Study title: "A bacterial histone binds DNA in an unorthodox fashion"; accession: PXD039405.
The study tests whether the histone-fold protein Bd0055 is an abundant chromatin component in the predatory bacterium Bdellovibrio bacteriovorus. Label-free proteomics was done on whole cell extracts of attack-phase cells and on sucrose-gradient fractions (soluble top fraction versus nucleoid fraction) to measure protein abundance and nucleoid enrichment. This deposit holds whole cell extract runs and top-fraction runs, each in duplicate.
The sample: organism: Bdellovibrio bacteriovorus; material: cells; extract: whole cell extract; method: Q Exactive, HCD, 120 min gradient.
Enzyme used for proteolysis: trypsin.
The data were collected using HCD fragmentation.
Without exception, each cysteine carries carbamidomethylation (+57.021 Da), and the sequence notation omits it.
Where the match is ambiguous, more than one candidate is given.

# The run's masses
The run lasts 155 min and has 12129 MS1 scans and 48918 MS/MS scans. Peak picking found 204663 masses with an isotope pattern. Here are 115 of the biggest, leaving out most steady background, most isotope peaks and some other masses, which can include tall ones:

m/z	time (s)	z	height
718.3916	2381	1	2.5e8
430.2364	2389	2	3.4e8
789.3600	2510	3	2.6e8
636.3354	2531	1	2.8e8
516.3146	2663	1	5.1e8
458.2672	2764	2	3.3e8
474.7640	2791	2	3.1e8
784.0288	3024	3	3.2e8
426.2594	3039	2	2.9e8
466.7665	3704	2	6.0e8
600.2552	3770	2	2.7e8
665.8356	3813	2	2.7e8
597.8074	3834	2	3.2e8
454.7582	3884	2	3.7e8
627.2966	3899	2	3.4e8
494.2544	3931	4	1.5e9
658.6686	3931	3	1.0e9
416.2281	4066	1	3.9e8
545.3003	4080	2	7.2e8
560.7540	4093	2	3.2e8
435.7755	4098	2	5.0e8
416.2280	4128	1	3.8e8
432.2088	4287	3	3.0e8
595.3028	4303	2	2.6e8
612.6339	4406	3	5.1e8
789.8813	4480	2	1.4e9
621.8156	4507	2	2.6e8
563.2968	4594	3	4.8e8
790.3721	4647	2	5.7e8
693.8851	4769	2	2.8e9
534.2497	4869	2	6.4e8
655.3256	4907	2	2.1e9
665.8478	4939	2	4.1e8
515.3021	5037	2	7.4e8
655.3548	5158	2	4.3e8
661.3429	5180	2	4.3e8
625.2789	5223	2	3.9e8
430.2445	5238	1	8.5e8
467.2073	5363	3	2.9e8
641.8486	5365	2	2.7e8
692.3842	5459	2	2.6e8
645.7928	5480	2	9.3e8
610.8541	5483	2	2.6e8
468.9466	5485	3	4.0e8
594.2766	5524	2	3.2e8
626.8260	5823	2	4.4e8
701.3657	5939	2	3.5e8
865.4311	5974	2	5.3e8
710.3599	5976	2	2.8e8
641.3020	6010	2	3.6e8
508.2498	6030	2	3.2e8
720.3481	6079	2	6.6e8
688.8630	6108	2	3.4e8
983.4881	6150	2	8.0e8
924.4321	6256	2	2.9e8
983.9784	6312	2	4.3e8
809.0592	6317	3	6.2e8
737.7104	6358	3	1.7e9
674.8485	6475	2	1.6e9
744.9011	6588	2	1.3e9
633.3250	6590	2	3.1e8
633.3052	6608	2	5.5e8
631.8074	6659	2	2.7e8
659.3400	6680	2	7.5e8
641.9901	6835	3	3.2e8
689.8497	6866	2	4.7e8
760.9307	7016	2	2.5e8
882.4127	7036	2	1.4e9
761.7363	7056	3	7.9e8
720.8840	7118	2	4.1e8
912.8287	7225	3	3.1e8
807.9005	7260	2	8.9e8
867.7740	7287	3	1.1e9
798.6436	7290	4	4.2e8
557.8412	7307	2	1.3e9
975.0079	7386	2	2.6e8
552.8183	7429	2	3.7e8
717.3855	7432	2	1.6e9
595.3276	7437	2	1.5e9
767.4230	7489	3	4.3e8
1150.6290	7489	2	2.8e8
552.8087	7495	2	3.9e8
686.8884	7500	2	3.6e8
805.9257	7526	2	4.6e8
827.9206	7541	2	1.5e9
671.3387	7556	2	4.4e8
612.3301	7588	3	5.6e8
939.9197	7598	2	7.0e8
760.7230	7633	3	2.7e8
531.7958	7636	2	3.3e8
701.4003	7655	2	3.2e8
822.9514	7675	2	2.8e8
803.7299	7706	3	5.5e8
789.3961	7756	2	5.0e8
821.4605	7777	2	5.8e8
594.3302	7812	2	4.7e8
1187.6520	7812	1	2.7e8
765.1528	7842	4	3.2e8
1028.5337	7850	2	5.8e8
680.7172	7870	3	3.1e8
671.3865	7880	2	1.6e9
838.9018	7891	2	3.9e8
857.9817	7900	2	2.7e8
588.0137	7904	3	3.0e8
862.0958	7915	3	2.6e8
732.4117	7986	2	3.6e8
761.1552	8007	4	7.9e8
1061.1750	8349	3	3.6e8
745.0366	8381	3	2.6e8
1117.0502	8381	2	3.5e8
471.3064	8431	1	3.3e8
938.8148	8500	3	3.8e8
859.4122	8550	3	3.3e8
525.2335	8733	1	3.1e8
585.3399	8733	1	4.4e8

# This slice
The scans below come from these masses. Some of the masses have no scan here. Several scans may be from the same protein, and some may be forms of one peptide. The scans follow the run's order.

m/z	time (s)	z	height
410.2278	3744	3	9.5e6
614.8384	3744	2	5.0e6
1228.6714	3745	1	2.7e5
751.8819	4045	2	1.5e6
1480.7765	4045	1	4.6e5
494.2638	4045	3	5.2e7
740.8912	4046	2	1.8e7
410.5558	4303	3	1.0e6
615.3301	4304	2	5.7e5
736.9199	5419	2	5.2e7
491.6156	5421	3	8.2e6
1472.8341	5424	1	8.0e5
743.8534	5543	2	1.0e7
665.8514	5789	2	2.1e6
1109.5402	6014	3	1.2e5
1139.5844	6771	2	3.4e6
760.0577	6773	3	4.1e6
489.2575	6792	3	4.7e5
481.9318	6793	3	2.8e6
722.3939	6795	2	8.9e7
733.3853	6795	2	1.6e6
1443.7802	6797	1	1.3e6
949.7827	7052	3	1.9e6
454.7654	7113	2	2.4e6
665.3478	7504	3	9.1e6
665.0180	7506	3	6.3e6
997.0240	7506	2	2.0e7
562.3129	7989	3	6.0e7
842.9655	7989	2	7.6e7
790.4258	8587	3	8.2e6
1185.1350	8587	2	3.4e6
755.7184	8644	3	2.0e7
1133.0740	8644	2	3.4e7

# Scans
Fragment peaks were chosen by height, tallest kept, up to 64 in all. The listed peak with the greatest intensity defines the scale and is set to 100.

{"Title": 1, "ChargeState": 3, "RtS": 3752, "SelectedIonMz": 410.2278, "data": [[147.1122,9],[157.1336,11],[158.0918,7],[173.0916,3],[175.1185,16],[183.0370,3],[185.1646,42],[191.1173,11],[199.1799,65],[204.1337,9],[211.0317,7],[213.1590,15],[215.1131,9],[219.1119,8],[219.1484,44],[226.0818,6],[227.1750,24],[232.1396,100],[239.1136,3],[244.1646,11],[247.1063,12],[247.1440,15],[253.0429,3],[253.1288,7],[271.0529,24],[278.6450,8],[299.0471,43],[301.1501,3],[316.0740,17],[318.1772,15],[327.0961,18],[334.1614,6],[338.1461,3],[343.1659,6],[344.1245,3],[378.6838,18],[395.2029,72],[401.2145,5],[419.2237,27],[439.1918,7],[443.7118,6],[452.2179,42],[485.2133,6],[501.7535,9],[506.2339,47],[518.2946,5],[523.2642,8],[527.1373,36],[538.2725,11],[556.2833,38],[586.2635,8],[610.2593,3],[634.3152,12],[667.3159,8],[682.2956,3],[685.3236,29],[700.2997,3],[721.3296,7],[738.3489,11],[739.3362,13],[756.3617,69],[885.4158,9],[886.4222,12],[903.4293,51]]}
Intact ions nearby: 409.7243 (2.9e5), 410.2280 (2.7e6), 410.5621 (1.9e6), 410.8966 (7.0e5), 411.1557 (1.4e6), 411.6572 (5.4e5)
Fragment annotation: y7 = 756.36, a2 = 199.18, y8 = 903.43, int. VF-CO = 219.15, y8++ = 452.22, int. LV-CO = 185.16, y5 = 556.28, y6 = 685.32, y4 = 419.22, b2 = 227.18, y7++ = 378.68, y3 = 318.18, int. VF = 247.14, int. LV = 213.16, y7-NH3 = 739.34, int. FA-CO = 191.12, y5-H2O = 538.27, y7-H2O = 738.35, y8-H2O = 885.42, y2 = 204.13, y1 = 147.11, y9++ = 501.75, y5++ = 278.65, int. FA = 219.11, y6-H2O = 667.32, int. AEHT = 439.19, int. FAEH = 485.21, y6-H2O++ = 334.16, y6++ = 343.17, y4-H2O = 401.21, int. HT = 239.11, int. AEH = 338.15, y3-NH3 = 301.15
Peptide matches:
* ILVFAEHTNGK 99%
Protein: Electron transfer flavoprotein subunit alpha (etfA, Q6MRQ3)

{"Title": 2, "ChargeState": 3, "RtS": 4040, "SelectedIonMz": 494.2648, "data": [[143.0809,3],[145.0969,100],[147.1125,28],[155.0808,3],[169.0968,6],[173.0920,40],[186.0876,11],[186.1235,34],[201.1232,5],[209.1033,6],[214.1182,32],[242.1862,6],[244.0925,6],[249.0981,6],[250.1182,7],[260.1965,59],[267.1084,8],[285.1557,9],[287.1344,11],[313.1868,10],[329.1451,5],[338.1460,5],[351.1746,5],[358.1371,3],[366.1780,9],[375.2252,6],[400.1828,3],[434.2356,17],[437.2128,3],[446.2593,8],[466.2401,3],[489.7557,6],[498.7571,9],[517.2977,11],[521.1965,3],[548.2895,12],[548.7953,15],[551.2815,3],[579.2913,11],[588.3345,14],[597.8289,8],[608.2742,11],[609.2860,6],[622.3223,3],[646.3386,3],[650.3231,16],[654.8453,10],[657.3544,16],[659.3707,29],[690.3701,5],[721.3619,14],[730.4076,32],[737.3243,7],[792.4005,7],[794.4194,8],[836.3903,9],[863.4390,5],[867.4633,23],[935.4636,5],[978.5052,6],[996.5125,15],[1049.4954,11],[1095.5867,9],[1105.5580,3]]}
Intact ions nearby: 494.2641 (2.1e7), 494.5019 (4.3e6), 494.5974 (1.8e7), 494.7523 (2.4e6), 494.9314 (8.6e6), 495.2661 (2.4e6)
Fragment annotation: a2 = 145.10, y2 = 260.20, b2 = 173.09, int. NV-CO = 186.12, y8 = 730.41, int. NV = 214.12, y7 = 659.37, y1 = 147.11, y9 = 867.46, y9++ = 434.24, y10 = 996.51, y11++ isotope = 548.80, y6 = 588.33, y11++ = 548.29, b3 = 287.13, int. AN = 186.09, y5 = 517.30, y13++ = 654.85, int. NVV = 313.19, y11 = 1095.59, int. ANV = 285.16, y10++ = 498.76, int. VEH = 366.18, y12++ = 597.83, y4 = 446.26, int. EH = 267.11, y3 = 375.23, int. HA = 209.10, y2-H2O = 242.19, int. EH-H2O = 249.10, y10-H2O++ = 489.76, y10-H2O = 978.51, int. EHA = 338.15, y14++ = 690.37, int. AAAD = 329.15, int. HAAA = 351.17, y13-NH3++ = 646.34, int. VEHA = 437.21, int. AA = 143.08, b2-H2O = 155.08
Peptide matches:
* TANVVEHAAAAADLK 99%
Protein: Electron transfer flavoprotein subunit alpha (etfA, Q6MRQ3)
Likely also present: DQNYPGAIAIHHPNVAEK, charge 4, m/z 494.25; its peaks: b2 = 244.09, b3 = 358.14, b4 = 521.20, y6 = 657.35, y7 = 794.42

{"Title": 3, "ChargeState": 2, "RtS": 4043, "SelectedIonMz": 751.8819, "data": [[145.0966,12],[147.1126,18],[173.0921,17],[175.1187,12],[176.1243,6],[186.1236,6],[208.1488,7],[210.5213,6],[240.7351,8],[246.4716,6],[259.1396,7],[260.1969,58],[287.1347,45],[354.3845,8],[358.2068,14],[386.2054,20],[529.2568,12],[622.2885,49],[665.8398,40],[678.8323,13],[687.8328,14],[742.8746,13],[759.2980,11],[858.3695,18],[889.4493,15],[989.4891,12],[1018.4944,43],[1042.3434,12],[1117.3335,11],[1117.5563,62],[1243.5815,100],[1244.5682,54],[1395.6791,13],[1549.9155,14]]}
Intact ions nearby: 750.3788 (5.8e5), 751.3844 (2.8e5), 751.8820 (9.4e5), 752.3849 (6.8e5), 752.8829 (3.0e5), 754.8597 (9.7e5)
Compared with scan 2, the neutral mass is about 21.98 Da heavier. Shared peaks include that scan's b2, b3, y1 and y2. Shifted by that mass, divided by the ion's charge: that scan's y9 to 889.45, y10 to 1018.49, y11 to 1117.56, y13++ to 665.84.
Fragment annotation: y11 = 1117.56, y2 = 260.20, b13++ = 622.29, b3 = 287.13, y10 = 1018.49, y13++ = 665.84, b4 = 386.21, y1 = 147.11, b2 = 173.09, y9 = 889.45, a4 = 358.21, parent-H2O++ = 742.87, b14++ = 678.83, a2 = 145.10, a3 = 259.14
Peptide matches:
* TANVVEHAAAAADLK with a sodium ion in place of a proton (+21.982 Da); the site is not settled 90%
Protein: Electron transfer flavoprotein subunit alpha (etfA, Q6MRQ3)

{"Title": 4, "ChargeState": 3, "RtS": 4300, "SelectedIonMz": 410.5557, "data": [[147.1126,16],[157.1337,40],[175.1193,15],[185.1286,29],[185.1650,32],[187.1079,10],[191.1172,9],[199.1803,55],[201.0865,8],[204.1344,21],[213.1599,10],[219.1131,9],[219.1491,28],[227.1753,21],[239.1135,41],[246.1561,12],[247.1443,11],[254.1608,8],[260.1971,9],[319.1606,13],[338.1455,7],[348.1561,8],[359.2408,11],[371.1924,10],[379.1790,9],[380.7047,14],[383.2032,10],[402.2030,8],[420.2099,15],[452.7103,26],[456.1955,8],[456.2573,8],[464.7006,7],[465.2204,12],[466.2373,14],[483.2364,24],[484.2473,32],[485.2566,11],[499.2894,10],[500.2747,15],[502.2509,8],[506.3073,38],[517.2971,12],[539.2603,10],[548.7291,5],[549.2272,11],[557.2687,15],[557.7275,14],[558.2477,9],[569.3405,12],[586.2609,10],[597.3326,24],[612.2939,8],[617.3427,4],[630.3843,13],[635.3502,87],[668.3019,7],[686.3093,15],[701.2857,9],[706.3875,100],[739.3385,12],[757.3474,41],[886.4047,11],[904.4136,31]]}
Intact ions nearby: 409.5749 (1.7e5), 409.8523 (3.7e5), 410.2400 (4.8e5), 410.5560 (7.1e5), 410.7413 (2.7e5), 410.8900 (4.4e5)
Against scan 1, this peptide measures about 0.98 Da heavier. The peaks in common include scan 1's b2, y1 and y2. Moved by the same mass: that scan's y3 to 319.16, y4 to 420.21, y5 to 557.27, y6 to 686.31, y7 to 757.35.
Fragment annotation: a2 = 199.18, y7 = 757.35, y8 = 904.41, y8++ = 452.71, b2 = 227.18, y2 = 204.13, y1 = 147.11, y4 = 420.21, y6 = 686.31, y5 = 557.27, y3 = 319.16, y7-H2O = 739.34, y8-H2O = 886.40, y2-NH3 = 187.11, y5-H2O = 539.26, y7++ = 379.18, int. FAE = 348.16, b8++ = 456.26, y9++ = 502.25, y4-H2O = 402.20, y6-H2O = 668.30, int. AEH = 338.15
Peptide matches:
* ILVFAEHTN[Deamidated]GK 99%
Protein: Electron transfer flavoprotein subunit alpha (etfA, Q6MRQ3)

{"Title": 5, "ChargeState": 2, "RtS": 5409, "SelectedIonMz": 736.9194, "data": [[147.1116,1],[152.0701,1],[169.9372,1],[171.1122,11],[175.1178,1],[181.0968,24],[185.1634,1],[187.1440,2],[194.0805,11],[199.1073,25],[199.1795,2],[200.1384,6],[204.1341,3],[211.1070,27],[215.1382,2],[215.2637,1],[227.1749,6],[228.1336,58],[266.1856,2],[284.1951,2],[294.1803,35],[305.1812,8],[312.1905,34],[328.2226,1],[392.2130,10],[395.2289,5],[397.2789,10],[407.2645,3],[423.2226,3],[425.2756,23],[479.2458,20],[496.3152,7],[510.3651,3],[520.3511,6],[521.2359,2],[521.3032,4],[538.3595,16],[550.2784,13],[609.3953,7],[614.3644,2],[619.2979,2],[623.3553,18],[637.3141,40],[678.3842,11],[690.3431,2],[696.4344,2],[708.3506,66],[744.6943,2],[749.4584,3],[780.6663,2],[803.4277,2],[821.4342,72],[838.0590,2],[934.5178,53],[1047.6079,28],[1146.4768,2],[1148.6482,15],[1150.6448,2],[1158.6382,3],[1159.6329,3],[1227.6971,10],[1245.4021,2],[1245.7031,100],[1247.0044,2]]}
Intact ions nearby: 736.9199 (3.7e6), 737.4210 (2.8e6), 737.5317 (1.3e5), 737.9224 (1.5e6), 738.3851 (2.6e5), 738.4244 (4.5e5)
Fragment annotation: y13 = 1245.70, y9 = 821.43, y8 = 708.35, b2 = 228.13, y10 = 934.52, y7 = 637.31, int. PTI-H2O = 294.18, int. PTI = 312.19, y11 = 1047.61, b2-NH3 = 211.11, int. PT = 199.11, int. PT-H2O = 181.10, int. PTII = 425.28, y5 = 479.25, y13++ = 623.36, int. PTIIL = 538.36, y12 = 1148.65, y6 = 550.28, y14-H2O++ = 678.38, int. PT-CO = 171.11, y4 = 392.21, y13-H2O = 1227.70, y3 = 305.18, int. PTIILA = 609.40, int. II = 227.17, a2 = 200.14, b5-H2O = 521.30, y2 = 204.13, b12-H2O = 1150.64, y8-H2O = 690.34, int. II-CO = 199.18, int. TI-CO = 187.14, y9-H2O = 803.43, y7-H2O = 619.30, int. TI = 215.14, int. TII = 328.22, y1 = 147.11
Peptide matches:
* VQPTIILASASSTGK 99%
Protein: Electron transfer flavoprotein subunit alpha (etfA, Q6MRQ3)

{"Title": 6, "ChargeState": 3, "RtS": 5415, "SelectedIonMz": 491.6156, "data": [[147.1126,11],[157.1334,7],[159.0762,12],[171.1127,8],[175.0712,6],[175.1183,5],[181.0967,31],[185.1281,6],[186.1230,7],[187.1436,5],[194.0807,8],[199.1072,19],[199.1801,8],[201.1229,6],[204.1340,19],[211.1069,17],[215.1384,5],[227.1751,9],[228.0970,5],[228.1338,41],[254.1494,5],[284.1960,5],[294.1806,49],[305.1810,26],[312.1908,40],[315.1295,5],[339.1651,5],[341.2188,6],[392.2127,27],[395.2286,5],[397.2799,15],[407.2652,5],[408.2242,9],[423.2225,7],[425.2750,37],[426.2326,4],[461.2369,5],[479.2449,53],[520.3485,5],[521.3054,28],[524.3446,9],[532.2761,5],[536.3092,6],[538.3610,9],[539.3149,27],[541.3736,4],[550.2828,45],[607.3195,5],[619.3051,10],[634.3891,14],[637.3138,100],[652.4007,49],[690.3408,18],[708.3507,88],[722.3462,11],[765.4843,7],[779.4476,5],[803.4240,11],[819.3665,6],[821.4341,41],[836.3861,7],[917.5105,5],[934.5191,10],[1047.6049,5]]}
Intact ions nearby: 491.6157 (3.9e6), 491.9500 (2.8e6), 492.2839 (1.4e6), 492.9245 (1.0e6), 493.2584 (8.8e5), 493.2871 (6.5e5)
Same neutral mass as scan 5, at another charge and at about the same time. The peaks in common include that scan's y4, y5, y6, y7, y8, y9, y10 and y11.
Fragment annotation: y7 = 637.31, y8 = 708.35, y5 = 479.24, b6 = 652.40, int. PTI-H2O = 294.18, y6 = 550.28, b2 = 228.13, y9 = 821.43, int. PTI = 312.19, int. PTII = 425.28, int. PT-H2O = 181.10, b5-H2O = 521.31, b5 = 539.31, y4 = 392.21, y3 = 305.18, y2 = 204.13, int. PT = 199.11, y8-H2O = 690.34, b2-NH3 = 211.11, b6-H2O = 634.39, int. AS = 159.08, y1 = 147.11, y9-H2O = 803.42, y7-H2O = 619.31, y10 = 934.52, b4-H2O = 408.22, int. PTIIL = 538.36, int. II = 227.18, int. PT-CO = 171.11, int. II-CO = 199.18, int. LA-CO = 157.13, b7 = 765.48, y2-H2O = 186.12, int. SS = 175.07, int. LA = 185.13, y5-H2O = 461.24, y11 = 1047.60, int. TI-CO = 187.14, int. TI = 215.14, y6-H2O = 532.28, b4 = 426.23
Peptide matches:
* VQPTIILASASSTGK 99%
Protein: Electron transfer flavoprotein subunit alpha (etfA, Q6MRQ3)

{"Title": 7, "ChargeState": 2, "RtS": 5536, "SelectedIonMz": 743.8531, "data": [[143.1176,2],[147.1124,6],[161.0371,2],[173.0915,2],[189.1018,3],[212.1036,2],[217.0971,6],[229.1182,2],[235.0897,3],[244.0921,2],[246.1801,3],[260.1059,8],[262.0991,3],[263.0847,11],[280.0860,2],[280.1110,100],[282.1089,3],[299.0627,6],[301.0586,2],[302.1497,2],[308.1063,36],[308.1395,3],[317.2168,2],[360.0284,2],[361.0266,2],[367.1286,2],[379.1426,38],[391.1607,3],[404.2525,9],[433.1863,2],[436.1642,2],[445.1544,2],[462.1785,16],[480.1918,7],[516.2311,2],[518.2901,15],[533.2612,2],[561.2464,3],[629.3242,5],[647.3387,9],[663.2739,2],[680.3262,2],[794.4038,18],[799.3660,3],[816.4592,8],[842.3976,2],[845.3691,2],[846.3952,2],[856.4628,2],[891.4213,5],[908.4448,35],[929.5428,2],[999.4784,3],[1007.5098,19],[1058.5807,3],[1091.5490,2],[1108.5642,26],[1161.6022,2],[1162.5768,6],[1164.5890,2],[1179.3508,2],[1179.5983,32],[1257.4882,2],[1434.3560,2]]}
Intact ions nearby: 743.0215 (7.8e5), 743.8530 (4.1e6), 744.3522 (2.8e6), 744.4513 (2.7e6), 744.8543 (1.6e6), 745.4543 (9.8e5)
Fragment annotation: a2 = 280.11, b3 = 379.14, b2 = 308.11, y8 = 908.44, y11 = 1179.60, y10 = 1108.56, y9 = 1007.51, y7 = 794.40, b4-H2O = 462.18, y5 = 518.29, y6 = 647.34, y4 = 404.25, b4 = 480.19, y1 = 147.11, y11-NH3 = 1162.58, y8-NH3 = 891.42, y6-H2O = 629.32, int. NFE = 391.16, b5-H2O = 561.25, y2 = 246.18, y3 = 317.22, y11-H2O = 1161.60, y10-NH3 = 1091.55, int. EN = 244.09, int. AT = 173.09
Peptide matches:
* CFATVNFENSAVK 99%
Protein: Electron transfer flavoprotein subunit alpha (etfA, Q6MRQ3)

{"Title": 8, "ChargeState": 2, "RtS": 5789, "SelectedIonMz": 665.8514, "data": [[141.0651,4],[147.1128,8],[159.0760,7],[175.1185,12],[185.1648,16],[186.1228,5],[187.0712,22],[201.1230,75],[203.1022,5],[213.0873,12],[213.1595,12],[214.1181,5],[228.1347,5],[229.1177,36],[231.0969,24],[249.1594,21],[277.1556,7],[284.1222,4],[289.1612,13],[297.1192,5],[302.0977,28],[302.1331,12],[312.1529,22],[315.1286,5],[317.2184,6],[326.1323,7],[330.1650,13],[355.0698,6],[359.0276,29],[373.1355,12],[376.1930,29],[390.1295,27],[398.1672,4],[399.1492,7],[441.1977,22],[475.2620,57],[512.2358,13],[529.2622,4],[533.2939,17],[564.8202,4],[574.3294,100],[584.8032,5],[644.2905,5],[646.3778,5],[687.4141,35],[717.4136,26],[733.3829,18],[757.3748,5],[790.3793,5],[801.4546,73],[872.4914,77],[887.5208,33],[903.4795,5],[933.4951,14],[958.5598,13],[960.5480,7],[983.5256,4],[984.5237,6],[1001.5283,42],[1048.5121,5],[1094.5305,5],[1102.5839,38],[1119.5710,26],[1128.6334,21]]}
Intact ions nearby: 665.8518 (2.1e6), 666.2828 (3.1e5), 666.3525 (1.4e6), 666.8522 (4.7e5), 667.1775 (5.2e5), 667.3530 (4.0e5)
Fragment annotation: y6 = 574.33, y9 = 872.49, a2 = 201.12, y8 = 801.45, y5 = 475.26, y10 = 1001.53, y11 = 1102.58, b2 = 229.12, y7 = 687.41, y4 = 376.19, int. TE = 231.10, b3-H2O = 312.15, b4-H2O = 441.20, int. IV-CO = 185.16, b3 = 330.17, y3 = 289.16, b5-H2O = 512.24, int. TE-H2O = 213.09, y1 = 175.12, int. IV = 213.16, int. TEA = 302.13, b7 = 757.37, int. EAN-H2O = 297.12, int. EAN = 315.13, int. NI = 228.13, int. TE-CO = 203.10, b6 = 644.29, int. TEA-H2O = 284.12, y10-H2O = 983.53
Peptide matches:
* DLTEANIVVSGGR 99%
Protein: Electron transfer flavoprotein subunit alpha (etfA, Q6MRQ3)

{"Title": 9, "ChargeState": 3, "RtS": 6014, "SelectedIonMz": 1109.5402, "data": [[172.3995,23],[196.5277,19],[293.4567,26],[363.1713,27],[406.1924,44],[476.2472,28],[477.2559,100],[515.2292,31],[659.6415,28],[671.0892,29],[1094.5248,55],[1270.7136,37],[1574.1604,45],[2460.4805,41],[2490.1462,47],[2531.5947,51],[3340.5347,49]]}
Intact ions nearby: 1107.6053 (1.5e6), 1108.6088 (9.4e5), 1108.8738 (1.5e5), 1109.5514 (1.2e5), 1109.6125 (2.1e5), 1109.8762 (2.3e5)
Fragment annotation: none
Peptide matches: unassigned

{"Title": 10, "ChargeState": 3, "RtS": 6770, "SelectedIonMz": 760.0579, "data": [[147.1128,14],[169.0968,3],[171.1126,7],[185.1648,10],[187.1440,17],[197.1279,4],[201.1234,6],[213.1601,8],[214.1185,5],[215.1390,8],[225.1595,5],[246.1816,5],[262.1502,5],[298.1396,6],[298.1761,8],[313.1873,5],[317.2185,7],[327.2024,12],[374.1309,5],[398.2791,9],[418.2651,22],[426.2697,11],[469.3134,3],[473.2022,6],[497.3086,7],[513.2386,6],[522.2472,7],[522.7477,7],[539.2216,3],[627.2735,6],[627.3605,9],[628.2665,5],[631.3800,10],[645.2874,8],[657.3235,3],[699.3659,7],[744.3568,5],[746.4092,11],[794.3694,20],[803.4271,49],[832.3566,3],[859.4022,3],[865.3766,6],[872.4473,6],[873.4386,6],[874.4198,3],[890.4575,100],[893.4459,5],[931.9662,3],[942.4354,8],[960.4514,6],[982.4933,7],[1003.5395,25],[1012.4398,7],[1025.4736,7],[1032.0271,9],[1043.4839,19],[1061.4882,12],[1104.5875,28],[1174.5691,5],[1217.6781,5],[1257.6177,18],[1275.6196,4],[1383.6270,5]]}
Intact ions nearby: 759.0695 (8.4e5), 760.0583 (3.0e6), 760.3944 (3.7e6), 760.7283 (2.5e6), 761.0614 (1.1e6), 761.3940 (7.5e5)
Fragment annotation: y9 = 890.46, y8 = 803.43, y11 = 1104.59, y10 = 1003.54, y4 = 418.27, b11-H2O = 1043.48, b13-H2O = 1257.62, int. TL-CO = 187.14, y1 = 147.11, b4 = 327.20, b11 = 1061.49, y7 = 746.41, b5 = 426.27, y6 = 631.38, a5 = 398.28, int. TL = 215.14, b10-H2O = 942.44, b2 = 171.11, b8 = 699.37, b6 = 497.31, y3 = 317.22, b10 = 960.45, y4-NH3++ = 201.12, y9-H2O = 872.45, y9-NH3 = 873.44, y2 = 246.18, int. GVGV = 313.19, int. NV = 214.12, b12 = 1174.57, y12 = 1217.68, int. SGDN = 374.13, int. TL-H2O = 197.13, b13 = 1275.62, a6 = 469.31, b9 = 859.40
Peptide matches:
* LGVGVASDCTTLTISGDNVTAVK 99%
Protein: Electron transfer flavoprotein subunit alpha (etfA, Q6MRQ3)

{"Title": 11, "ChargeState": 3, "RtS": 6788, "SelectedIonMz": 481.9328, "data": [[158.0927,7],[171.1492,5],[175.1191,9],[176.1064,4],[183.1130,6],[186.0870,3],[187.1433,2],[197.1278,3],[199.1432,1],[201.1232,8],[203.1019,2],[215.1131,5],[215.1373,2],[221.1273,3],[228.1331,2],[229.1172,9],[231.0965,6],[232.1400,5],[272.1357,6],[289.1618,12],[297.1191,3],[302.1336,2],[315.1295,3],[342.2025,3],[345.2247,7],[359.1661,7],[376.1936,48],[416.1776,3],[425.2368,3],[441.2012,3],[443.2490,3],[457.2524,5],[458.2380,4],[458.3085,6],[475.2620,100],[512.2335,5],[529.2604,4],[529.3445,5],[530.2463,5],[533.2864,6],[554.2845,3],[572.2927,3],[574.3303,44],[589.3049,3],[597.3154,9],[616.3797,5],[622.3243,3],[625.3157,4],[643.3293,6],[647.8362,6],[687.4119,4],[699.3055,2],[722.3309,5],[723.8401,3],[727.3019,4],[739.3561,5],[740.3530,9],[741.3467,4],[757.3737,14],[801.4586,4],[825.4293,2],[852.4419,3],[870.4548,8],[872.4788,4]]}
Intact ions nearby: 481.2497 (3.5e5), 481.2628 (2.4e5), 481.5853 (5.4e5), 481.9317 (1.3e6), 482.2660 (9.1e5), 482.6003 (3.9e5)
Relative to scan 8, this peptide measures about 113.09 Da heavier. Shared peaks include that scan's y1, y3, y4, y5, y6, y7 and y8. Moved by the same mass: that scan's b2 to 342.20 (b3 here), b3 to 443.25 (b4 here), b6 to 757.37 (b7 here), b7 to 870.45 (b8 here).
Fragment annotation: y5 = 475.26, y4 = 376.19, y6 = 574.33, b7 = 757.37, y3 = 289.16, y1 = 175.12, b2 = 229.12, a2 = 201.12, b8 = 870.45, y4-NH3 = 359.17, y1-NH3 = 158.09, y3-NH3 = 272.14, int. TE = 231.10, b6 = 643.33, y5-H2O = 457.25, y2 = 232.14, int. VV-CO = 171.15, b7-H2O = 739.36, y2-NH3 = 215.11, y5-NH3 = 458.24, b6-H2O = 625.32, y7 = 687.41, y8 = 801.46, b4-H2O = 425.24, int. AN = 186.09, b3 = 342.20, int. EAN = 315.13, b4 = 443.25, b8-H2O = 852.44, int. EAN-H2O = 297.12, b5-H2O = 554.28, b5 = 572.29, int. TEAN = 416.18, int. LT-H2O = 197.13, int. TEA = 302.13, int. TE-CO = 203.10, int. NI = 228.13, int. LT = 215.14, int. LT-CO = 187.14, int. VV = 199.14
Peptide matches:
* LDLTEANIVVSGGR 99%
Protein: Electron transfer flavoprotein subunit alpha (etfA, Q6MRQ3)

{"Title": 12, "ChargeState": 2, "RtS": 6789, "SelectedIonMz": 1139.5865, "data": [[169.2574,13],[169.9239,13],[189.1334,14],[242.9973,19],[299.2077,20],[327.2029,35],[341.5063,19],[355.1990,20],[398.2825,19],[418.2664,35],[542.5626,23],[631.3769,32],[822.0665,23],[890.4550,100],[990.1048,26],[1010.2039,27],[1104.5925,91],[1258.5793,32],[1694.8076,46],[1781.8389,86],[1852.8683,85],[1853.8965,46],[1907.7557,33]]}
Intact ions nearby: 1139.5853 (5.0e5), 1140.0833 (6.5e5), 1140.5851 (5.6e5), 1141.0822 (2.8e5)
The same neutral mass as scan 10, at another charge and at about the same time. The peaks in common include scan 10's b4, y4, y6, y9 and y11.
Fragment annotation: y9 = 890.46, y11 = 1104.59, y17 = 1781.84, y18 = 1852.87, y16 = 1694.81, b4 = 327.20, y4 = 418.27, y6 = 631.38, y3-H2O = 299.21
Peptide matches:
* LGVGVASDCTTLTISGDNVTAVK 90%
Protein: Electron transfer flavoprotein subunit alpha (etfA, Q6MRQ3)

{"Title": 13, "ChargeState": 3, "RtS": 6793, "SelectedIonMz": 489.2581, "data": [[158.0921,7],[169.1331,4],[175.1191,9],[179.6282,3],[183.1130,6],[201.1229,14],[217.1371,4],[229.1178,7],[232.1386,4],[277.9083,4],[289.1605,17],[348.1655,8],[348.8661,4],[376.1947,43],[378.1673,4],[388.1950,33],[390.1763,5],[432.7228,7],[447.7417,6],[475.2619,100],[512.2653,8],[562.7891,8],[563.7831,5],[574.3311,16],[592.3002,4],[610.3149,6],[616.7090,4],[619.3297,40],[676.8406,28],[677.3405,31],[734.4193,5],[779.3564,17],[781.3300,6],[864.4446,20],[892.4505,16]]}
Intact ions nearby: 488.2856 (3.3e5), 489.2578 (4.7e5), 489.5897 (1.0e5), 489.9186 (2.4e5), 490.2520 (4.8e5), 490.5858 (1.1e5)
Relative to scan 11, this peptide measures about 21.98 Da heavier. The peaks in common include that scan's b2, y1, y2, y3, y4, y5 and y6. Shifted by that mass: scan 11's b7 to 779.36, b8 to 892.45.
Fragment annotation: y5 = 475.26, y4 = 376.19, y12++ = 619.33, y13++ isotope = 677.34, y13++ = 676.84, a8 = 864.44, y3 = 289.16, b7 = 779.36, y6 = 574.33, b8 = 892.45, a2 = 201.12, y1 = 175.12, y11++ = 562.79, y10++ = 512.27, y1-NH3 = 158.09, b2 = 229.12, y12-H2O++ = 610.31, y2 = 232.14
Peptide matches:
* LDLTEANIVVSGGR and a sodium ion in place of a proton (+21.982 Da), position not fixed by the fragments 90%
Protein: Electron transfer flavoprotein subunit alpha (etfA, Q6MRQ3)

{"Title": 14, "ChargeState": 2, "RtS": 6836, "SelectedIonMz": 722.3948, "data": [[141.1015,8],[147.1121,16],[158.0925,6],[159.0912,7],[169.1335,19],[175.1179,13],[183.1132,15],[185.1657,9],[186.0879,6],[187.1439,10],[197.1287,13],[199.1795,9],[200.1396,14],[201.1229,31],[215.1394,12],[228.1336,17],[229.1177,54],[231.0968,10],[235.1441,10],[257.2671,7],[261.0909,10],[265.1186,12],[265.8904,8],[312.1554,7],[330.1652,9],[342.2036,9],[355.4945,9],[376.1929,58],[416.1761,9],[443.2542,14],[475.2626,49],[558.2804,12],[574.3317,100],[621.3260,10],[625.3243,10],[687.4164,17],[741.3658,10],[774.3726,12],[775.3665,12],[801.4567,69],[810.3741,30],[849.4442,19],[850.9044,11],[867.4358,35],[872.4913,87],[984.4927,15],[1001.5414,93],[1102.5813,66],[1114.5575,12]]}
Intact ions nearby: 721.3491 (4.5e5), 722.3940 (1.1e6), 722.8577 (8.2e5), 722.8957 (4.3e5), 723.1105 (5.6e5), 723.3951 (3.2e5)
Same neutral mass as scan 11, at another charge. Recurring here: scan 11's b3, b4, y1, y4, y5, y6, y7 and y8.
Fragment annotation: y6 = 574.33, y10 = 1001.54, y9 = 872.49, y8 = 801.46, y11 = 1102.58, y4 = 376.19, b2 = 229.12, y5 = 475.26, a2 = 201.12, int. NI = 228.13, y7 = 687.42, y10-NH3 = 984.49, b4 = 443.25, int. NI-CO = 200.14, y1 = 175.12, int. LT-H2O = 197.13, int. LT = 215.14, int. LT-CO = 187.14, int. TE = 231.10, b6-H2O = 625.32, int. TEAN = 416.18, b3 = 342.20, int. DLT = 330.17, int. DLT-H2O = 312.16, y1-NH3 = 158.09, int. AN = 186.09
Peptide matches:
* LDLTEANIVVSGGR 99%
Protein: Electron transfer flavoprotein subunit alpha (etfA, Q6MRQ3)

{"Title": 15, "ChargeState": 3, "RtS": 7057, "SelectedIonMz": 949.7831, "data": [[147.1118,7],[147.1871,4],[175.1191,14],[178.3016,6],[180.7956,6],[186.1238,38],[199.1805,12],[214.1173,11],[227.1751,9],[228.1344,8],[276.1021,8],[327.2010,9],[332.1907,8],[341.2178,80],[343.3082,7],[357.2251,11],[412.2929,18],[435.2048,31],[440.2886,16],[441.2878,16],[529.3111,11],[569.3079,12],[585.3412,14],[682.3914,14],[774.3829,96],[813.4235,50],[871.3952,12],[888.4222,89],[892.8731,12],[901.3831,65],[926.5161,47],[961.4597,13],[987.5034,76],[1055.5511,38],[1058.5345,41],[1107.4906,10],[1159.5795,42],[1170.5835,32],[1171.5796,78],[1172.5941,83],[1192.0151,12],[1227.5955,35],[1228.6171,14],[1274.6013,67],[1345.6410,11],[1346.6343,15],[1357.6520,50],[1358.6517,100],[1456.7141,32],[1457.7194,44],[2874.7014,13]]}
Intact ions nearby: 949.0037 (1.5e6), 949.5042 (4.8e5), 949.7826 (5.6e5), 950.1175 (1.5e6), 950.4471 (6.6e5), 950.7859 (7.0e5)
Fragment annotation: y6 = 774.38, y7 = 888.42, y8 = 987.50, y11 = 1274.60, b7 = 813.42, b8 = 926.52, y10 = 1159.58, y9 = 1058.53, b9 = 1055.55, int. VN-CO = 186.12, b11 = 1227.60, y3 = 435.20, y12 isotope = 1346.63, b6 = 682.39, y1 = 175.12, b5 = 569.31, y7-NH3 = 871.40, int. VN = 214.12, y12 = 1345.64, b3 = 357.23, int. M[Oxidation]Q = 276.10
Peptide matches:
* SLRPDLMIEGDM[Oxidation]QADTAVNPEIMER 99%
Protein: Malate dehydrogenase (mdh, Q6MM15)

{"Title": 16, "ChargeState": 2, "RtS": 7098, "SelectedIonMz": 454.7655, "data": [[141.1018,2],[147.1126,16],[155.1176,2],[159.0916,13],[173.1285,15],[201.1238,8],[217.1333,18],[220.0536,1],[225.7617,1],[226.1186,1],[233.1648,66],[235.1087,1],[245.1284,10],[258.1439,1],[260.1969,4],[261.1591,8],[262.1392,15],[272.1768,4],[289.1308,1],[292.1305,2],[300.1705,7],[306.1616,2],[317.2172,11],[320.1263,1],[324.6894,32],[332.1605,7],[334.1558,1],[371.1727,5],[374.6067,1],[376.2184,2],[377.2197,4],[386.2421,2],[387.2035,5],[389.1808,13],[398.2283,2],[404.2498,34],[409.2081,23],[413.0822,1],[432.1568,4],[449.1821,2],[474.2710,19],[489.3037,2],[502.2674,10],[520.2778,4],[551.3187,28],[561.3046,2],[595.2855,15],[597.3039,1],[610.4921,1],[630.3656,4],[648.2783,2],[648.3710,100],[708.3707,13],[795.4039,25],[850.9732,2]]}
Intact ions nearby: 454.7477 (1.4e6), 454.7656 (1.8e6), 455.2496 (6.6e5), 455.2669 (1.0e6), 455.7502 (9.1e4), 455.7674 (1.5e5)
Fragment annotation: y6 = 648.37, a2 = 233.16, y4 = 404.25, y6++ = 324.69, y5 = 551.32, int. FP-CO = 217.13, y1 = 147.11, int. PFSG = 389.18, y3 = 317.22, int. FP = 245.13, int. PFSGL = 502.27, b2 = 261.16, int. PFS = 332.16, y6-H2O = 630.37, y2 = 260.20, int. FSG = 292.13, y4-H2O = 386.24, int. SGL = 258.14, int. FS = 235.11
Peptide matches:
* LFPFSGLK 99%
Protein: Malate dehydrogenase (mdh, Q6MM15)
Likely also present: LSLWFDK, charge 2, m/z 454.75; its peaks: b2 = 201.12, y2 = 262.14, y3 = 409.21, y4 = 595.29, y5 = 708.37, y6 = 795.40

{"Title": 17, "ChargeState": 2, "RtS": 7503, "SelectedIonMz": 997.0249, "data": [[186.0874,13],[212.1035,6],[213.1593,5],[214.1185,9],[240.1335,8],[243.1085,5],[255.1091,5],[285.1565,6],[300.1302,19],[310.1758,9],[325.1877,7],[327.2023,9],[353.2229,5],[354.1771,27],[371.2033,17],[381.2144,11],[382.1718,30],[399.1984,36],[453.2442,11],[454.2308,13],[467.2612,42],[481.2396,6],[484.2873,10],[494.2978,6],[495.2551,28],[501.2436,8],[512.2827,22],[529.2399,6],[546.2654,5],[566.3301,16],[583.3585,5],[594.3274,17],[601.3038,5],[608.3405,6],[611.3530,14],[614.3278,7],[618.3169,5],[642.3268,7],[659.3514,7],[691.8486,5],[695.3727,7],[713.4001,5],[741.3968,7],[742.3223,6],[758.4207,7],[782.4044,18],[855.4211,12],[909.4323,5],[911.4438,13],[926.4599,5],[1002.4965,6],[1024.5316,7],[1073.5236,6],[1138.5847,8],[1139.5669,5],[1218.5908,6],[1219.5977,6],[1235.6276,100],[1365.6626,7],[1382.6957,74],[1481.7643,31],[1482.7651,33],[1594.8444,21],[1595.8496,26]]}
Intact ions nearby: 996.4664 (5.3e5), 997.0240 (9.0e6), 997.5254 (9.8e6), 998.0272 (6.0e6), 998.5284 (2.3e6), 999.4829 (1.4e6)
Fragment annotation: y11 = 1235.63, y12 = 1382.70, b5 = 399.20, y13 isotope = 1482.77, y13 = 1481.76, b5-NH3 = 382.17, b6-NH3 = 495.26, y14 isotope = 1595.85, b6 = 512.28, y14 = 1594.84, b4 = 300.13, y7 = 782.40, a5 = 371.20, b7-NH3 = 594.33, b7 = 611.35, b3 = 186.09, y8 = 911.44, int. PNLE = 454.23, y3 = 381.21, a6 = 484.29, int. NVL = 327.20, int. NV = 214.12, y2 = 310.18, y10 = 1138.58, b8 = 758.42, int. PNL = 325.19, y9 = 1024.53, y6 = 695.37, y12-NH3 = 1365.66, y11-NH3 isotope = 1219.60, y11-NH3 = 1218.59, int. PN = 212.10, y4 = 494.30, int. ANV = 285.16, y5 = 608.34, int. GAN = 243.11, a7 = 583.36, y11++ = 618.32, int. VL = 213.16, y12++ = 691.85
Peptide matches:
* GGANVLVFPNLESSNIAYK 99%
Protein: Malate dehydrogenase (mdh, Q6MM15)

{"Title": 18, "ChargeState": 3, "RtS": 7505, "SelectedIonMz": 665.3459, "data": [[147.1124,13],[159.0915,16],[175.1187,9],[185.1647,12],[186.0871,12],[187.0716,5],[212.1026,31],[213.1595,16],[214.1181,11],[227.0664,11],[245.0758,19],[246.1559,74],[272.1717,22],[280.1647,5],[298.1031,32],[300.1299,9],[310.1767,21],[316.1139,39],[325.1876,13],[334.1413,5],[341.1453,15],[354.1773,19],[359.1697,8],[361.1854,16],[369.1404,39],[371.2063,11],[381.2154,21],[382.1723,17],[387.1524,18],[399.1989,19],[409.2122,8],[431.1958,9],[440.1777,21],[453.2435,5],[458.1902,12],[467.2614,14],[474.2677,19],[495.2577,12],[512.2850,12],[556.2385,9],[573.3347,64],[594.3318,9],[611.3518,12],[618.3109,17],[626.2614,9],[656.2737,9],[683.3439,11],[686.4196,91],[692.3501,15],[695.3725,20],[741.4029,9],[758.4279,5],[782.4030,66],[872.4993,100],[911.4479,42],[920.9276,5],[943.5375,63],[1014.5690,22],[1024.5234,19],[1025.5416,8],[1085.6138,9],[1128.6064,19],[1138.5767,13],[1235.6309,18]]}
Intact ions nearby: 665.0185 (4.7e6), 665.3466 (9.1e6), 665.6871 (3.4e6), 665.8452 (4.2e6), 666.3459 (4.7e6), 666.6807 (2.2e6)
Fragment annotation: y7 = 782.40, y8 = 911.45, y3 = 381.22, y2 = 310.18, y6 = 695.37, b5 = 399.20, y9 = 1024.52, y11 = 1235.63, y11++ = 618.31, b5-NH3 = 382.17, y1 = 147.11, int. PNL = 325.19, y10 = 1138.58, b6 = 512.29, b3 = 186.09, b6-NH3 = 495.26, b7 = 611.35, a5 = 371.21, y12-NH3++ = 683.34, b7-NH3 = 594.33, b4 = 300.13, b8-NH3 = 741.40, int. FPN = 359.17, b8 = 758.43
Peptide matches:
* GGANVLVFPNLESSNIAYK via the M+1 peak 70%
* GGANVLVFPN[Deamidated]LESSNIAYK 15%
The extra dalton could be deamidation or an isotope peak.
Protein: Malate dehydrogenase (mdh, Q6MM15)

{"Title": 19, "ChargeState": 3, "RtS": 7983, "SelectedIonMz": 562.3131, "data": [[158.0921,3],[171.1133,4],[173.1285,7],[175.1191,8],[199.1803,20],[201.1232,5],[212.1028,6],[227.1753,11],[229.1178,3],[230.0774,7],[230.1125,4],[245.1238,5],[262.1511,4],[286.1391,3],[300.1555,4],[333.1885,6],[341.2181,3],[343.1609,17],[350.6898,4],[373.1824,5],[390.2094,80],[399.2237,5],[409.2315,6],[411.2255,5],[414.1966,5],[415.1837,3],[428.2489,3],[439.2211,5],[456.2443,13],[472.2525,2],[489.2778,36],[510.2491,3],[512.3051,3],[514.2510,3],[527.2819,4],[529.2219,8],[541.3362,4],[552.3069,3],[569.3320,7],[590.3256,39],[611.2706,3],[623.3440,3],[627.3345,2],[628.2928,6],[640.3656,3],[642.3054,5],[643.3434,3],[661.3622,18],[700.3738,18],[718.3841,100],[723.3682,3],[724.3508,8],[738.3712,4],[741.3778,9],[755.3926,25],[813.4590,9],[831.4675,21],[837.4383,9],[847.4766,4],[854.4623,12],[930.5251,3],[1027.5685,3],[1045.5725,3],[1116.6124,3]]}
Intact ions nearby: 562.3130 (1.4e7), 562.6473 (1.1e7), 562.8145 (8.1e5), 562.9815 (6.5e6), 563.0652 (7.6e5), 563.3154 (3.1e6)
Fragment annotation: y8 = 718.38, y4 = 390.21, y6 = 590.33, y5 = 489.28, b7 = 755.39, y9 = 831.47, a2 = 199.18, y7 = 661.36, y8-H2O = 700.37, int. LND = 343.16, b4 = 456.24, b8 = 854.46, b2 = 227.18, y9-H2O = 813.46, b8-NH3 = 837.44, y1 = 175.12, int. TV-CO = 173.13, b5 = 569.33, int. ND = 230.08, int. GAT-H2O = 212.10, y3 = 333.19, y2-NH3 = 245.12, b4-NH3 = 439.22, int. TV = 201.12, int. LADV = 399.22, int. NDLA = 414.20, y4-NH3 = 373.18, b7-NH3 = 738.37, int. DLA = 300.16, y2 = 262.15, int. GAT = 230.11, int. LG = 171.11, y8-H2O++ = 350.69, a5 = 541.34, y11 = 1045.57, int. ADV = 286.14, b3 = 341.22, b6 = 640.37, y1-NH3 = 158.09, a4 = 428.25, int. DLAD = 415.18, b6-NH3 = 623.34, int. DL = 229.12, b5-NH3 = 552.31, y5-NH3 = 472.25
Peptide matches:
* ILNDLADVLGATVGASR 99%
Protein: Electron transfer flavoprotein subunit alpha (etfA, Q6MRQ3)

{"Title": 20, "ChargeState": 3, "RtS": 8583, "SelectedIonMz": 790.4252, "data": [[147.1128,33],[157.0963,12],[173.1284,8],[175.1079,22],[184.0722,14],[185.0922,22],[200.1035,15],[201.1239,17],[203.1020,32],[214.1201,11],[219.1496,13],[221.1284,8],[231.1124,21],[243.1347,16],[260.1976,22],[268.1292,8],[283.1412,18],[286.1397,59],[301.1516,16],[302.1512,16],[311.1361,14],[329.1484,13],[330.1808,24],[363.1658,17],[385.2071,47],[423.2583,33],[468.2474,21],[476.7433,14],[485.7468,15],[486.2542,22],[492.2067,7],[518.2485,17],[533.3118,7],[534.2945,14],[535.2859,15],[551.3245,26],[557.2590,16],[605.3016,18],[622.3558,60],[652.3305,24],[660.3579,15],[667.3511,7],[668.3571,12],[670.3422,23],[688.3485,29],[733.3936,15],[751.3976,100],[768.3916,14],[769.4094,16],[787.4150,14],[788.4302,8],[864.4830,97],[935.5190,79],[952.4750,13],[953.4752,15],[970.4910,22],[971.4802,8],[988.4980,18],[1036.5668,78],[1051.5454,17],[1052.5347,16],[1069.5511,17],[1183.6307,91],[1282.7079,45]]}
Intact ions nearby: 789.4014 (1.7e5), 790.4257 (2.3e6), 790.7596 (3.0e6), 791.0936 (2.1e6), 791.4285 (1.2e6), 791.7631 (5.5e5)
Fragment annotation: y6 = 751.40, y7 = 864.48, y10 = 1183.63, y8 = 935.52, y9 = 1036.57, y5 = 622.36, b3-H2O = 286.14, b4-H2O = 385.21, y11 = 1282.71, y1 = 147.11, y3 = 423.26, b2 = 203.10, b7 = 688.35, y4 = 551.32, b7-H2O = 670.34, a2 = 175.11, b2-H2O = 185.09, y2 = 260.20, b10-H2O = 970.49, b10 = 988.50, int. VNS-H2O = 283.14, b11-H2O = 1069.55, int. TV = 201.12, int. AQY = 363.17, b5 = 518.25, b6-H2O = 557.26, int. LE = 243.13, int. VNS = 301.15, b8-H2O = 769.41, y6-H2O = 733.39, a7 = 660.36, int. AQ = 200.10, b8 = 787.42, y4-NH3 = 534.29, int. VN = 214.12, b10-NH3 = 971.48, int. TV-CO = 173.13, y4-H2O = 533.31, int. EAQY = 492.21
Peptide matches:
* TTTVDGIVNSVVFTALEAQYIK 99%
Protein: Malate dehydrogenase (mdh, Q6MM15)

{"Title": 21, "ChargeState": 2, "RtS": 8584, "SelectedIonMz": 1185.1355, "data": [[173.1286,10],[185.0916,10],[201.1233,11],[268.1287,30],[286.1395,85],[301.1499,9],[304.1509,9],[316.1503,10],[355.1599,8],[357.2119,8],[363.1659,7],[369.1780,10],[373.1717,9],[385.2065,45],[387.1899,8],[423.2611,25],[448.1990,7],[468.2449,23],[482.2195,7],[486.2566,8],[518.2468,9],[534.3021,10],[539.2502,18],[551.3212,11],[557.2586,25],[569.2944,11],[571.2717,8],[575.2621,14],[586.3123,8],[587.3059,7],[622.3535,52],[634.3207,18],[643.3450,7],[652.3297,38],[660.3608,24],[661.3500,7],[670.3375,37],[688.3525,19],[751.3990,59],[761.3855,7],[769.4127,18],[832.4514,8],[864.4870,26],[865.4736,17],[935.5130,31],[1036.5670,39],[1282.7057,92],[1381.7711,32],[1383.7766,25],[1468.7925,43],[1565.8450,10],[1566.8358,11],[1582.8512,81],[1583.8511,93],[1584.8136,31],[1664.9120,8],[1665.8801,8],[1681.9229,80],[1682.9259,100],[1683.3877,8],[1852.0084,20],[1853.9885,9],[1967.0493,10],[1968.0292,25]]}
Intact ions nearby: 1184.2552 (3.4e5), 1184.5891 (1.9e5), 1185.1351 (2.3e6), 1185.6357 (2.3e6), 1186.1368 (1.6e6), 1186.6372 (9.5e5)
The same neutral mass as scan 20, in a different charge state and at about the same time. The peaks in common include scan 20's y3, y4, y5, y6, y7, y8, y9 and y11.
Fragment annotation: y15 isotope = 1682.93, y14 isotope = 1583.85, y11 = 1282.71, b3-H2O = 286.14, y14 = 1582.85, y15 = 1681.92, y6 = 751.40, y5 = 622.35, b4-H2O = 385.21, y13 = 1468.79, y9 = 1036.57, b7-H2O = 670.34, y12 = 1381.77, y8 = 935.51, y7 = 864.49, y3 = 423.26, b6-H2O = 557.26, a7 = 660.36, y17 = 1852.01, b7 = 688.35, b8-H2O = 769.41, b6 = 575.26, int. TV = 201.12, y4 = 551.32, b2-H2O = 185.09, y18 = 1967.05, int. TVD = 316.15, int. TV-CO = 173.13, int. TVDG = 373.17, b5 = 518.25, b3 = 304.15, int. VNS = 301.15, y15-H2O++ = 832.45, int. AQY = 363.17
Peptide matches:
* TTTVDGIVNSVVFTALEAQYIK 99%
Protein: Malate dehydrogenase (mdh, Q6MM15)

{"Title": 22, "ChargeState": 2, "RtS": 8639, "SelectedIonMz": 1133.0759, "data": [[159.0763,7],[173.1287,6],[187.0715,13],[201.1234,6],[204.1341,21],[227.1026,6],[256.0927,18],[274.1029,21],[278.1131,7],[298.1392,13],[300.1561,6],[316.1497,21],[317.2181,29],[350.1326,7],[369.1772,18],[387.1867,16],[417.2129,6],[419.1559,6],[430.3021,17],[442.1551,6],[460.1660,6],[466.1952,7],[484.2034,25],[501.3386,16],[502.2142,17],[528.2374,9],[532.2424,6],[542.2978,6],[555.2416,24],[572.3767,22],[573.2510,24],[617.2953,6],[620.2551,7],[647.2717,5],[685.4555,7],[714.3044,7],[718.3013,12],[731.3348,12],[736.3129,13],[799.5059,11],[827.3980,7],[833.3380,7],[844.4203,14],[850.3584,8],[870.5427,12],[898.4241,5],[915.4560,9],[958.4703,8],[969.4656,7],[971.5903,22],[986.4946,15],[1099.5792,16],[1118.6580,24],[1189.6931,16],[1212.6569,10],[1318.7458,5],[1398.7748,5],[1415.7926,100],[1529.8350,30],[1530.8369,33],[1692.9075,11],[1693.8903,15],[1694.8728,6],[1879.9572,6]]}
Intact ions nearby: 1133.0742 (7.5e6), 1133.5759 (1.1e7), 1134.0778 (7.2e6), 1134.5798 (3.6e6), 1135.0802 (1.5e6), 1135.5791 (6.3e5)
Fragment annotation: y14 = 1415.79, y15 isotope = 1530.84, y15 = 1529.84, y3 = 317.22, b5-H2O = 484.20, y11 = 1118.66, b6-H2O = 555.24, b6 = 573.25, y10 = 971.59, y6 = 572.38, y2 = 204.13, b3 = 274.10, int. SLD = 316.15, b4-H2O = 369.18, b3-H2O = 256.09, b5 = 502.21, y4 = 430.30, y5 = 501.34, y12 = 1189.69, b4 = 387.19, b7 = 736.31, b2 = 187.07, int. PEA = 298.14, b7-H2O = 718.30, y9 = 870.54, y8 = 799.51, y16 = 1692.91, b8 = 850.36, int. DAY = 350.13, y7 = 685.46, int. YN = 278.11, a2 = 159.08, b8-NH3 = 833.34, int. SL = 201.12, int. LDA = 300.16, int. SL-CO = 173.13, int. PE = 227.10, int. PEAFTA = 617.30, y13 = 1318.75, y14-NH3 = 1398.77
Peptide matches:
* DASLDAYNPEAFTANIAAIIGK 99%
Protein: Electron transfer flavoprotein subunit alpha (etfA, Q6MRQ3)

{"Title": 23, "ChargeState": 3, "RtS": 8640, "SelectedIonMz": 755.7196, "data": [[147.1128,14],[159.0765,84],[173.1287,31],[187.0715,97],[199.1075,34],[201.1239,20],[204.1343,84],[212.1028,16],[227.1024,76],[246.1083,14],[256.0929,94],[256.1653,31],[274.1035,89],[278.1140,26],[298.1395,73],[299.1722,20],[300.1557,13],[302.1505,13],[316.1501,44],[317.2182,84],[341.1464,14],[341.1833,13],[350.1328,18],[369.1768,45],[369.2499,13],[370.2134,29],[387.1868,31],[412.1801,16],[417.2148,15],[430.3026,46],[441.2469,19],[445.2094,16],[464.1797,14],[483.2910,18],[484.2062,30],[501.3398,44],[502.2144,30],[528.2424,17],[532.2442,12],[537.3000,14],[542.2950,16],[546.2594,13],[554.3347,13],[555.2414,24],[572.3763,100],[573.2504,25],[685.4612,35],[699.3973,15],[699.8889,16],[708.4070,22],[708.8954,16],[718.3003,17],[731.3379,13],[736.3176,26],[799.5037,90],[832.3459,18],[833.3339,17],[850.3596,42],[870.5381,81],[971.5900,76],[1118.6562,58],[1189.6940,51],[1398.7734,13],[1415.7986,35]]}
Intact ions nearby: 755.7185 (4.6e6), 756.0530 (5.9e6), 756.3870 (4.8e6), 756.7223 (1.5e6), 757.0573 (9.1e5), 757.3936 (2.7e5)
Same neutral mass as scan 22, in a different charge state and at about the same time. Shared peaks include that scan's y6, y7, y8, y9, y10, y11, y12 and y14.
Fragment annotation: y6 = 572.38, b2 = 187.07, b3-H2O = 256.09, y8 = 799.50, b3 = 274.10, y3 = 317.22, y2 = 204.13, a2 = 159.08, y9 = 870.54, int. PE = 227.10, y10 = 971.59, int. PEA = 298.14, y11 = 1118.66, y12 = 1189.69, y4 = 430.30, b4-H2O = 369.18, int. SLD = 316.15, y5 = 501.34, b8 = 850.36, y14 = 1415.80, y7 = 685.46, int. PE-CO = 199.11, int. SL-CO = 173.13, int. IAA = 256.17, b4 = 387.19, b5-H2O = 484.21, b5 = 502.21, b7 = 736.32, int. YN = 278.11, b6 = 573.25, b6-H2O = 555.24, int. ANI = 299.17, int. SL = 201.12, b8-H2O = 832.35, int. DAY = 350.13, b8-NH3 = 833.33, b7-H2O = 718.30, int. NP = 212.10, int. NPEA = 412.18, y14-NH3++ = 699.89, int. PEAF = 445.21, y14-H2O++ = 699.40, y1 = 147.11, int. NPE = 341.15, int. DAYN = 464.18, a3 = 246.11, y14-NH3 = 1398.77, int. LDA = 300.16, int. IAAI = 369.25, int. PEAFT = 546.26
Peptide matches:
* DASLDAYNPEAFTANIAAIIGK 99%
Protein: Electron transfer flavoprotein subunit alpha (etfA, Q6MRQ3)

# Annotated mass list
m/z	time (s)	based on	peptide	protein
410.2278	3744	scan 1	ILVFAEHTNGK	etfA
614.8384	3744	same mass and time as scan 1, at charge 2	ILVFAEHTNGK	etfA
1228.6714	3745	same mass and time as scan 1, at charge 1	ILVFAEHTNGK	etfA
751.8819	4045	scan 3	TANVVEHAAAAADLK with a sodium ion in place of a proton (+21.982 Da) (unlocalised)	etfA
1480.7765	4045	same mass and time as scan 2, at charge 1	TANVVEHAAAAADLK	etfA
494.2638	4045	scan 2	TANVVEHAAAAADLK	etfA
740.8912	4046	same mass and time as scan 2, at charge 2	TANVVEHAAAAADLK	etfA
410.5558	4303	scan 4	ILVFAEHTN[Deamidated]GK	etfA
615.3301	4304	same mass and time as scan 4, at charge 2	ILVFAEHTN[Deamidated]GK	etfA
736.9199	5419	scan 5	VQPTIILASASSTGK	etfA
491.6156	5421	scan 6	VQPTIILASASSTGK	etfA
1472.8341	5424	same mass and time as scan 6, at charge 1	VQPTIILASASSTGK	etfA
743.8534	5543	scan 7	CFATVNFENSAVK	etfA
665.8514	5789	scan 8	DLTEANIVVSGGR	etfA
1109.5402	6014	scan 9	no label	-
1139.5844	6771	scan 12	LGVGVASDCTTLTISGDNVTAVK	etfA
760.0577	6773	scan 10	LGVGVASDCTTLTISGDNVTAVK	etfA
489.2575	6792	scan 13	LDLTEANIVVSGGR + a sodium ion in place of a proton (+21.982 Da) (site open)	etfA
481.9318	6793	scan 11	LDLTEANIVVSGGR	etfA
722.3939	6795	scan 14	LDLTEANIVVSGGR	etfA
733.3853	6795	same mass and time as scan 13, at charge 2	LDLTEANIVVSGGR plus a sodium ion in place of a proton (+21.982 Da), site not determined	etfA
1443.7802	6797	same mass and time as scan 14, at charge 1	LDLTEANIVVSGGR	etfA
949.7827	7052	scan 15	SLRPDLMIEGDM[Oxidation]QADTAVNPEIMER	mdh
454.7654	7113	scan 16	LFPFSGLK	mdh
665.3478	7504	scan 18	GGANVLVFPNLESSNIAYK via the M+1 peak (uncertain)	mdh
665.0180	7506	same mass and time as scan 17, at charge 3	GGANVLVFPNLESSNIAYK	mdh
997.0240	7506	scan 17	GGANVLVFPNLESSNIAYK	mdh
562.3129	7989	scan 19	ILNDLADVLGATVGASR	etfA
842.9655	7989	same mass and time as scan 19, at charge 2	ILNDLADVLGATVGASR	etfA
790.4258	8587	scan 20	TTTVDGIVNSVVFTALEAQYIK	mdh
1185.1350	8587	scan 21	TTTVDGIVNSVVFTALEAQYIK	mdh
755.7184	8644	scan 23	DASLDAYNPEAFTANIAAIIGK	etfA
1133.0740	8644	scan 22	DASLDAYNPEAFTANIAAIIGK	etfA

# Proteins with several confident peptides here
- Scans 1, 2, 3, 4, 5, 6, 7, 8, 10, 11, 12, 13, 14, 19, 22 and 23: 9 peptides of Electron transfer flavoprotein subunit alpha (etfA, Q6MRQ3). These scans cover residues 4-14, 62-98, 108-130, 137-149, 168-182, 196-209 and 219-235 of its 322 residues.
- Scans 15, 16, 17, 18, 20 and 21: 4 peptides of Malate dehydrogenase (mdh, Q6MM15). These scans cover residues 548-599 and 627-648 of its 657 residues.